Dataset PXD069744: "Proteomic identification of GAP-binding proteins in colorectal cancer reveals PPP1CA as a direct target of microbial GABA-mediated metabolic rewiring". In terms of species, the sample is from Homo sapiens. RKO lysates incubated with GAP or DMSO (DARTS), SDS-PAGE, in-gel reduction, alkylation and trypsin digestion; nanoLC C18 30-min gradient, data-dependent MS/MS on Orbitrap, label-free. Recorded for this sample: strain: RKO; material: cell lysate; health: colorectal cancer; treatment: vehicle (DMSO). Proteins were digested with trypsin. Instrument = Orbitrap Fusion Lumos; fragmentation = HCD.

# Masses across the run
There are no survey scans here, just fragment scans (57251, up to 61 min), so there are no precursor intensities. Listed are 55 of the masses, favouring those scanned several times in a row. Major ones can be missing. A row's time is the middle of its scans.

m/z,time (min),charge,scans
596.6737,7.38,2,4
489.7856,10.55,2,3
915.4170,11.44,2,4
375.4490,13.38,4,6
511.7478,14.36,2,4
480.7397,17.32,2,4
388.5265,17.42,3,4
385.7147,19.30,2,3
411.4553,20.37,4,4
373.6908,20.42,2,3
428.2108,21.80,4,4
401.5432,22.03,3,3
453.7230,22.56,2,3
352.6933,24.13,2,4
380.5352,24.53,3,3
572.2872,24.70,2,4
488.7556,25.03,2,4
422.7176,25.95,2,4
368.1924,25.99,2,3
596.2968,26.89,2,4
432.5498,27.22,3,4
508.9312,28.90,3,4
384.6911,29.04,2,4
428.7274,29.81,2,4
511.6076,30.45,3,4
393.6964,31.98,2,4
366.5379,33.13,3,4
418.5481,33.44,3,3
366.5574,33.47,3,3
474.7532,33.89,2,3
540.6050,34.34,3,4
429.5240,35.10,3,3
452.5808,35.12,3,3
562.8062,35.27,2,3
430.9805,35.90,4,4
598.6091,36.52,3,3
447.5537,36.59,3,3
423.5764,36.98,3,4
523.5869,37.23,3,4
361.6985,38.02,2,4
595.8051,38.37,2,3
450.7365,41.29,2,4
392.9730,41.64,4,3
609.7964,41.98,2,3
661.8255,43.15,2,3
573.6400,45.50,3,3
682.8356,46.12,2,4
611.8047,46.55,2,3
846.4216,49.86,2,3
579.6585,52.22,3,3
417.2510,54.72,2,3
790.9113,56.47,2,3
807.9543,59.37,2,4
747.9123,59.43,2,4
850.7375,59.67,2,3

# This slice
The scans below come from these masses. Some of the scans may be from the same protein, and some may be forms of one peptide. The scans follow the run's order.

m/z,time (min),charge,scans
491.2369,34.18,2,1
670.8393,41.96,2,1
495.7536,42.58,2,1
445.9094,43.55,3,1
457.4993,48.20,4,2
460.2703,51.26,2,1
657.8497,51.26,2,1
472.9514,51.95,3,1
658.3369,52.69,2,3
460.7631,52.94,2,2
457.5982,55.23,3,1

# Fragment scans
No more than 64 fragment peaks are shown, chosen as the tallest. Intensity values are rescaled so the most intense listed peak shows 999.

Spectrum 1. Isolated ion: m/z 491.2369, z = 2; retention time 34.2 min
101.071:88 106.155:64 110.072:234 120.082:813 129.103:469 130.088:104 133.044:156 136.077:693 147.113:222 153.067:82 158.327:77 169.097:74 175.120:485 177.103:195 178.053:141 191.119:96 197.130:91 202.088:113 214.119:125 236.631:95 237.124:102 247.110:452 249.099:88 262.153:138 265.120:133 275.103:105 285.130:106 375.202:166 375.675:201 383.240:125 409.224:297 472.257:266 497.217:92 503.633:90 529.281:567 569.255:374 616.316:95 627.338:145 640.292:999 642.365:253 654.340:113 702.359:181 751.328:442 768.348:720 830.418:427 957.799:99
Putative peptide: GGVQAC[Carbamidomethyl]FSR, 0.99
From: Guanine nucleotide-binding protein G(i) subunit alpha-3 (GNAI3, P08754)
Peak identities:
175.120: y1
262.153: y2
409.224: y3
569.255: y4
285.130: y4++
640.292: y5
768.348: y6
214.119: b3
751.328: y6-NH3
375.675: y6-H2O++
101.071: immonium Q
120.082: immonium F
133.044: immonium C(cam)

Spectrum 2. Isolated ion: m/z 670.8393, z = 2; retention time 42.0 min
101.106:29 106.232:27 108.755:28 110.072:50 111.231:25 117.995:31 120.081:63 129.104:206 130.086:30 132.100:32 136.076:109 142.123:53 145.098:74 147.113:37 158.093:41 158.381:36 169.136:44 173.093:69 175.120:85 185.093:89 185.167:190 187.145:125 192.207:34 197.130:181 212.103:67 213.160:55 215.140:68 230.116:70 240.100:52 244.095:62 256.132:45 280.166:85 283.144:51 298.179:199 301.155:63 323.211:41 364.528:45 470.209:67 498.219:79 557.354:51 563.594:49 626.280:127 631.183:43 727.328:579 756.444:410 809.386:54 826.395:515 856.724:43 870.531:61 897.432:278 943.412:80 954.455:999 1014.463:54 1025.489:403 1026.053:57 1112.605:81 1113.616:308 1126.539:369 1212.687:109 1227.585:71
Putative peptide: LTTAGAVTQC[Carbamidomethyl]YR, 0.99
From: Large ribosomal subunit protein eL20 (RPL18A, Q02543)
Peak identities:
175.120: y1
498.219: y3
626.280: y4
727.328: y5
826.395: y6
897.432: y7
954.455: y8
1025.489: y9
1126.539: y10
1227.585: y11
215.140: b2
158.093: y1-NH3
197.130: b2-H2O
298.179: b3-H2O
187.145: a2
145.098: int(TA-CO)
173.093: int(TA)
212.103: int(TQ-H2O)
230.116: int(TQ)
301.155: int(TAGA)
136.076: immonium Y

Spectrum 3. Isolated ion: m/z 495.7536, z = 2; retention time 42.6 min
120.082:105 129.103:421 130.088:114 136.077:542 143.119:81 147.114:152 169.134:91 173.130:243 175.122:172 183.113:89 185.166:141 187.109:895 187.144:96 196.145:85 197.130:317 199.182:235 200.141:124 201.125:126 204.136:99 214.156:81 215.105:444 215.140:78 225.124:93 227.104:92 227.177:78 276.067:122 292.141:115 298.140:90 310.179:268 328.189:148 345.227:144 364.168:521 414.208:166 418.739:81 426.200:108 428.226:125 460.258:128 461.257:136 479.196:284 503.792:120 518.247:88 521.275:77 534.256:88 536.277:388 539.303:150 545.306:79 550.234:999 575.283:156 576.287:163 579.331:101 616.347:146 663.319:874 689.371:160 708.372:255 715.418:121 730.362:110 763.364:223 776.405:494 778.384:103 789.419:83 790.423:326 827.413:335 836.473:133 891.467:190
Putative peptide: DVIIADC[Carbamidomethyl]GK, 0.99
From: Peptidyl-prolyl cis-trans isomerase B (PPIB, P23284)
Peak identities:
147.114: y1
204.136: y2
364.168: y3
479.196: y4
550.234: y5
663.319: y6
776.405: y7
215.105: b2
328.189: b3
129.103: y1-H2O
130.088: y1-NH3
310.179: b3-H2O
187.109: a2

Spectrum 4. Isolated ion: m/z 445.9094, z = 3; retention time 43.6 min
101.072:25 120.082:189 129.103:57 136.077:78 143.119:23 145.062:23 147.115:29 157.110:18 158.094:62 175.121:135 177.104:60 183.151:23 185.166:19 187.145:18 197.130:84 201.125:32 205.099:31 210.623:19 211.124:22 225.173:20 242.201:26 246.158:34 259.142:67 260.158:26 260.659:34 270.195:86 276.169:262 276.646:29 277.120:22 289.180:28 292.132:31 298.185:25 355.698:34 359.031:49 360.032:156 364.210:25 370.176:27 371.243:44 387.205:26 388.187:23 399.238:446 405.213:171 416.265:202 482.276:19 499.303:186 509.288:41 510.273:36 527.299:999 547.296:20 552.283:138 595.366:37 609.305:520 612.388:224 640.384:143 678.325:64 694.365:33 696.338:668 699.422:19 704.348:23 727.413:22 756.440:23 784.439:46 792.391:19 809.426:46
Putative peptide: no reliable match

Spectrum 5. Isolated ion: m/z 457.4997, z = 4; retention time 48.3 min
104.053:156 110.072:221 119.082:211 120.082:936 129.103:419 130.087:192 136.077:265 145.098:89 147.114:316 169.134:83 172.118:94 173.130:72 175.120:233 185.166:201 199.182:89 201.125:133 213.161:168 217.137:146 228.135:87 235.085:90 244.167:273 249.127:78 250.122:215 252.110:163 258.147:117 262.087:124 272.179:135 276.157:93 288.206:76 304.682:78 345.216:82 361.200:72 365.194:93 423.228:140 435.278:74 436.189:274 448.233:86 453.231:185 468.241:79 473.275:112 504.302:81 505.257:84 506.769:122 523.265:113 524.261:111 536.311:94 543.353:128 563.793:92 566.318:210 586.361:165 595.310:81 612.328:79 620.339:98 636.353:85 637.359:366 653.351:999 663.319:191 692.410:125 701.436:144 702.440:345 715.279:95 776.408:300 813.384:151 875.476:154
Putative peptide: GIGTKMLNHVLNIC[Carbamidomethyl]EK, 0.99
From: N-alpha-acetyltransferase 50 (NAA50, Q9GZZ1)
Peak identities:
147.114: y1
276.157: y2
436.189: y3
663.319: y5
776.408: y6
875.476: y7
506.769: y8++
563.793: y9++
620.339: y10++
228.135: b3
129.103: y1-H2O
130.087: y1-NH3
258.147: y2-H2O
468.241: b9-NH3++
365.194: int(LNH)
104.053: immonium M
110.072: immonium H

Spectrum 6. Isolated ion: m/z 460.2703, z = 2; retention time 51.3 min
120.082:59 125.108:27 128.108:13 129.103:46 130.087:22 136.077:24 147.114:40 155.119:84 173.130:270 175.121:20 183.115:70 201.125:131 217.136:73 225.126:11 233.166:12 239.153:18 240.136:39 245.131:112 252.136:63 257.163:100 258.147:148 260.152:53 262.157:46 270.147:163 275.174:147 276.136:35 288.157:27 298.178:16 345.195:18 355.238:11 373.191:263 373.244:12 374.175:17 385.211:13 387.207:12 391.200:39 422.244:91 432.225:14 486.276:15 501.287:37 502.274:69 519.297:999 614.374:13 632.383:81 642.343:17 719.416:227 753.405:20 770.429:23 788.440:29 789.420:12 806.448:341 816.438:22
Putative peptide: LSSLPFQK, 0.99
From: Nuclear transport factor 2 (NUTF2, P61970)
Peak identities:
147.114: y1
275.174: y2
422.244: y3
519.297: y4
260.152: y4++
632.383: y5
719.416: y6
806.448: y7
201.125: b2
288.157: b3
129.103: y1-H2O
130.087: y1-NH3
257.163: y2-H2O
258.147: y2-NH3
501.287: y4-H2O
502.274: y4-NH3
788.440: y7-H2O
789.420: y7-NH3
183.115: b2-H2O
270.147: b3-H2O
173.130: a2
217.136: int(PF-CO)
245.131: int(PF)
276.136: int(FQ)
298.178: int(SLP)
373.191: int(PFQ)
385.211: int(SSLP)
486.276: int(LPFQ)
120.082: immonium F

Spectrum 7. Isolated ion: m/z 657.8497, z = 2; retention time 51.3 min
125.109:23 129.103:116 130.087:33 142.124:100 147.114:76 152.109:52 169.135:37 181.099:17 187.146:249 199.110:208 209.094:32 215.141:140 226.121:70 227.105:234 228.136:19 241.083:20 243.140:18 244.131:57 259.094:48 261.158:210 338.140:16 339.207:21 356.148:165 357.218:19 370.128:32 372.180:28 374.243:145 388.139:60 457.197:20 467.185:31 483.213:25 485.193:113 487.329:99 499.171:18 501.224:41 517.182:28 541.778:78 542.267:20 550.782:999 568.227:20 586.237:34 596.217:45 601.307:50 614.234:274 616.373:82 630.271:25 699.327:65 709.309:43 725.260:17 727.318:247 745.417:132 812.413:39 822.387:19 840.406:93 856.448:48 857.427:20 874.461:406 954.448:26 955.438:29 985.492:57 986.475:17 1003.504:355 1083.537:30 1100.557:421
Putative peptide: LTPEEEEILNK, 0.99
From: Small ribosomal subunit protein eS8 (RPS8, P62241)
Peak identities:
147.114: y1
261.158: y2
374.243: y3
487.329: y4
616.373: y5
745.417: y6
874.461: y7
1003.504: y8
1100.557: y9
550.782: y9++
601.307: y10++
215.141: b2
699.327: b6
129.103: y1-H2O
130.087: y1-NH3
244.131: y2-NH3
357.218: y3-NH3
856.448: y7-H2O
857.427: y7-NH3
985.492: y8-H2O
986.475: y8-NH3
1083.537: y9-NH3
541.778: y9-H2O++
542.267: y9-NH3++
187.146: a2
181.099: int(TP-H2O)
199.110: int(TP)
209.094: int(PE-H2O)
227.105: int(PE)
228.136: int(LN)
241.083: int(EE-H2O)
259.094: int(EE)
338.140: int(PEE-H2O)
356.148: int(PEE)
370.128: int(EEE-H2O)
372.180: int(EEI)
388.139: int(EEE)
457.197: int(TPEE)
485.193: int(PEEE)
501.224: int(EEEI)
517.182: int(EEEE)
614.234: int(PEEEE)
727.318: int(PEEEEI)

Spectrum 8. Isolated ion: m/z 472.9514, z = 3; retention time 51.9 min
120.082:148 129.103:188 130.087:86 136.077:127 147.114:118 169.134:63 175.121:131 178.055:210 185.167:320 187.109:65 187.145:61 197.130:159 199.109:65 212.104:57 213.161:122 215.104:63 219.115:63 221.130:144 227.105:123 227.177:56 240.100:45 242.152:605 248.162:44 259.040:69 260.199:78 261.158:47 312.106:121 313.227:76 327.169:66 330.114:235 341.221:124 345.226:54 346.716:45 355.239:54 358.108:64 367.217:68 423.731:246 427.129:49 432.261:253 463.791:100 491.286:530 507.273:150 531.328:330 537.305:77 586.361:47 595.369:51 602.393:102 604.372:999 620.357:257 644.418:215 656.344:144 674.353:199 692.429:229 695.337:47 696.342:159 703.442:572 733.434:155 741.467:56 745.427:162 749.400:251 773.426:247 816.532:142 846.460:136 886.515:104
Putative peptide: RLQ[Deamidated]TSSVLVSGLR, 0.90
From: Ubiquitin-like modifier-activating enzyme 1 (UBA1, P22314)
Peak identities:
175.121: y1
345.226: y3
432.261: y4
531.328: y5
644.418: y6
674.353: b6
773.426: b7
886.515: b8
656.344: b6-H2O
745.427: a7

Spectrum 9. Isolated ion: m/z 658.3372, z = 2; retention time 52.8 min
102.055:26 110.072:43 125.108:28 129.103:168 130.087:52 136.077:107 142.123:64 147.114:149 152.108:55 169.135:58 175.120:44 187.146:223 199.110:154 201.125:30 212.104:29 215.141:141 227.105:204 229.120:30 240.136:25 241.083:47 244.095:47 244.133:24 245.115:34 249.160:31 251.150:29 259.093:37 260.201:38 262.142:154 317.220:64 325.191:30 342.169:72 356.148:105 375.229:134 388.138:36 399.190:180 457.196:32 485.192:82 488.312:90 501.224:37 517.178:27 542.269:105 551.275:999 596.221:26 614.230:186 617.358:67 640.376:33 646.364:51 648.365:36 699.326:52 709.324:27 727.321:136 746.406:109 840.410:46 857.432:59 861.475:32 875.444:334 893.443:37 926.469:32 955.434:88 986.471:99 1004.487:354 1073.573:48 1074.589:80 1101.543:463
Relative to scan 7, this peptide measures about 0.98 Da heavier. Recurring here: that scan's b2, b6 and y1. Shifted by that mass: that scan's y4 to 488.312, y5 to 617.358, y6 to 746.406, y7 to 875.444, y8 to 1004.487.
Putative peptide: LTPEEEEILN[Deamidated]K, 0.99
From: Small ribosomal subunit protein eS8 (RPS8, P62241)
Peak identities:
147.114: y1
262.142: y2
375.229: y3
488.312: y4
617.358: y5
746.406: y6
875.444: y7
1004.487: y8
1101.543: y9
551.275: y9++
215.141: b2
699.326: b6
129.103: y1-H2O
130.087: y1-NH3
244.133: y2-H2O
245.115: y2-NH3
857.432: y7-H2O
986.471: y8-H2O
542.269: y9-H2O++
187.146: a2
199.110: int(TP)
201.125: int(LN[Deamidated]-CO)
227.105: int(PE)
229.120: int(LN[Deamidated])
241.083: int(EE-H2O)
259.093: int(EE)
356.148: int(PEE)
388.138: int(EEE)
457.196: int(TPEE)
485.192: int(PEEE)
501.224: int(EEEI)
727.321: int(PEEEEI)
102.055: immonium E

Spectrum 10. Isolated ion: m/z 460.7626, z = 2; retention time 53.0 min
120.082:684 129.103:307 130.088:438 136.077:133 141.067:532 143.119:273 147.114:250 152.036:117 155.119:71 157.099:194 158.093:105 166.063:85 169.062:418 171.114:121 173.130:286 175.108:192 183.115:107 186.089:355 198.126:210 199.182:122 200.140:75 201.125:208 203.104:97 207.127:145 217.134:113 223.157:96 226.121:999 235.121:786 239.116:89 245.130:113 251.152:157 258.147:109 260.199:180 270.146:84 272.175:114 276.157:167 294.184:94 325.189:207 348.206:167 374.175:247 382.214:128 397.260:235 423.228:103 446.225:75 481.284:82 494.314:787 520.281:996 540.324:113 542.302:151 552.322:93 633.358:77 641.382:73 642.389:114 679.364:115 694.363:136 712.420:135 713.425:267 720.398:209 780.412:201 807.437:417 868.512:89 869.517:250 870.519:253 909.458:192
Against scan 6, the neutral mass is about 0.98 Da heavier. The peaks in common include scan 6's b2 and y1. Shifted by that mass: that scan's y2 to 276.157, y3 to 423.228, y4 to 520.281, y6 to 720.398, y7 to 807.437.
Putative peptide: LSSLPFQ[Deamidated]K, 0.99
From: Nuclear transport factor 2 (NUTF2, P61970)
Peak identities:
147.114: y1
276.157: y2
423.228: y3
520.281: y4
720.398: y6
807.437: y7
201.125: b2
129.103: y1-H2O
130.088: y1-NH3
258.147: y2-H2O
183.115: b2-H2O
270.146: b3-H2O
173.130: a2
374.175: int(PFQ[Deamidated])
120.082: immonium F

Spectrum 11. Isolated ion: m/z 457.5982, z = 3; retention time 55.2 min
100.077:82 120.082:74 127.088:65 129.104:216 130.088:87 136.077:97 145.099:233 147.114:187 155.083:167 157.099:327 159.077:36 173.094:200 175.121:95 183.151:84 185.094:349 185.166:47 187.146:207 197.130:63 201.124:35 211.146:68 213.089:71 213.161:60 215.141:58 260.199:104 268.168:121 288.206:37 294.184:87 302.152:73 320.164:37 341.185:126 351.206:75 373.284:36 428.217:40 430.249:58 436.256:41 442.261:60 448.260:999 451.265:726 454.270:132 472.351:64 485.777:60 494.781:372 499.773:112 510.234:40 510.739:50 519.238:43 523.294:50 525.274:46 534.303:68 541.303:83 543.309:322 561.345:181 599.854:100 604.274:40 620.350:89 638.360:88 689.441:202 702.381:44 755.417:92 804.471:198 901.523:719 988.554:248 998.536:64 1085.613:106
Putative peptide: ATLPSPDKLPGFK, 0.99
From: Ubiquitin-like modifier-activating enzyme 1 (UBA1, P22314)
Peak identities:
147.114: y1
294.184: y2
351.206: y3
448.260: y4
561.345: y5
689.441: y6
804.471: y7
901.523: y8
451.265: y8++
988.554: y9
494.781: y9++
1085.613: y10
543.309: y10++
599.854: y11++
173.094: b2
129.104: y1-H2O
130.088: y1-NH3
430.249: y4-H2O
442.261: y8-H2O++
485.777: y9-H2O++
534.303: y10-H2O++
155.083: b2-H2O
268.168: b3-H2O
145.099: a2
157.099: int(PS-CO)
183.151: int(LP-CO)
185.094: int(PS)
187.146: int(TL-CO)
197.130: int(TL-H2O)
211.146: int(LP)
213.089: int(PD)
215.141: int(TL)
302.152: int(PGF)
341.185: int(PDK)
428.217: int(SPDK)
454.270: int(PDKL)
525.274: int(PSPDK)
638.360: int(PSPDKL)
120.082: immonium F

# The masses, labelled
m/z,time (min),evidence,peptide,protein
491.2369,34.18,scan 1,GGVQAC[Carbamidomethyl]FSR,GNAI3
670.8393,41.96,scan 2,LTTAGAVTQC[Carbamidomethyl]YR,RPL18A
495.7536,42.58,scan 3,DVIIADC[Carbamidomethyl]GK,PPIB
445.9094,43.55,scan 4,unknown,-
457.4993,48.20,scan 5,GIGTKMLNHVLNIC[Carbamidomethyl]EK,NAA50
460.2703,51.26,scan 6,LSSLPFQK,NUTF2
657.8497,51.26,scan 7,LTPEEEEILNK,RPS8
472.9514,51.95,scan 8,RLQ[Deamidated]TSSVLVSGLR,UBA1
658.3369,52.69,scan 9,LTPEEEEILN[Deamidated]K,RPS8
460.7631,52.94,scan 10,LSSLPFQ[Deamidated]K,NUTF2
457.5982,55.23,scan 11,ATLPSPDKLPGFK,UBA1

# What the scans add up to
- Scans 8 and 11: 2 peptides of Ubiquitin-like modifier-activating enzyme 1 (UBA1, P22314). These scans cover residues 69-81 and 831-843 of its 1058 residues.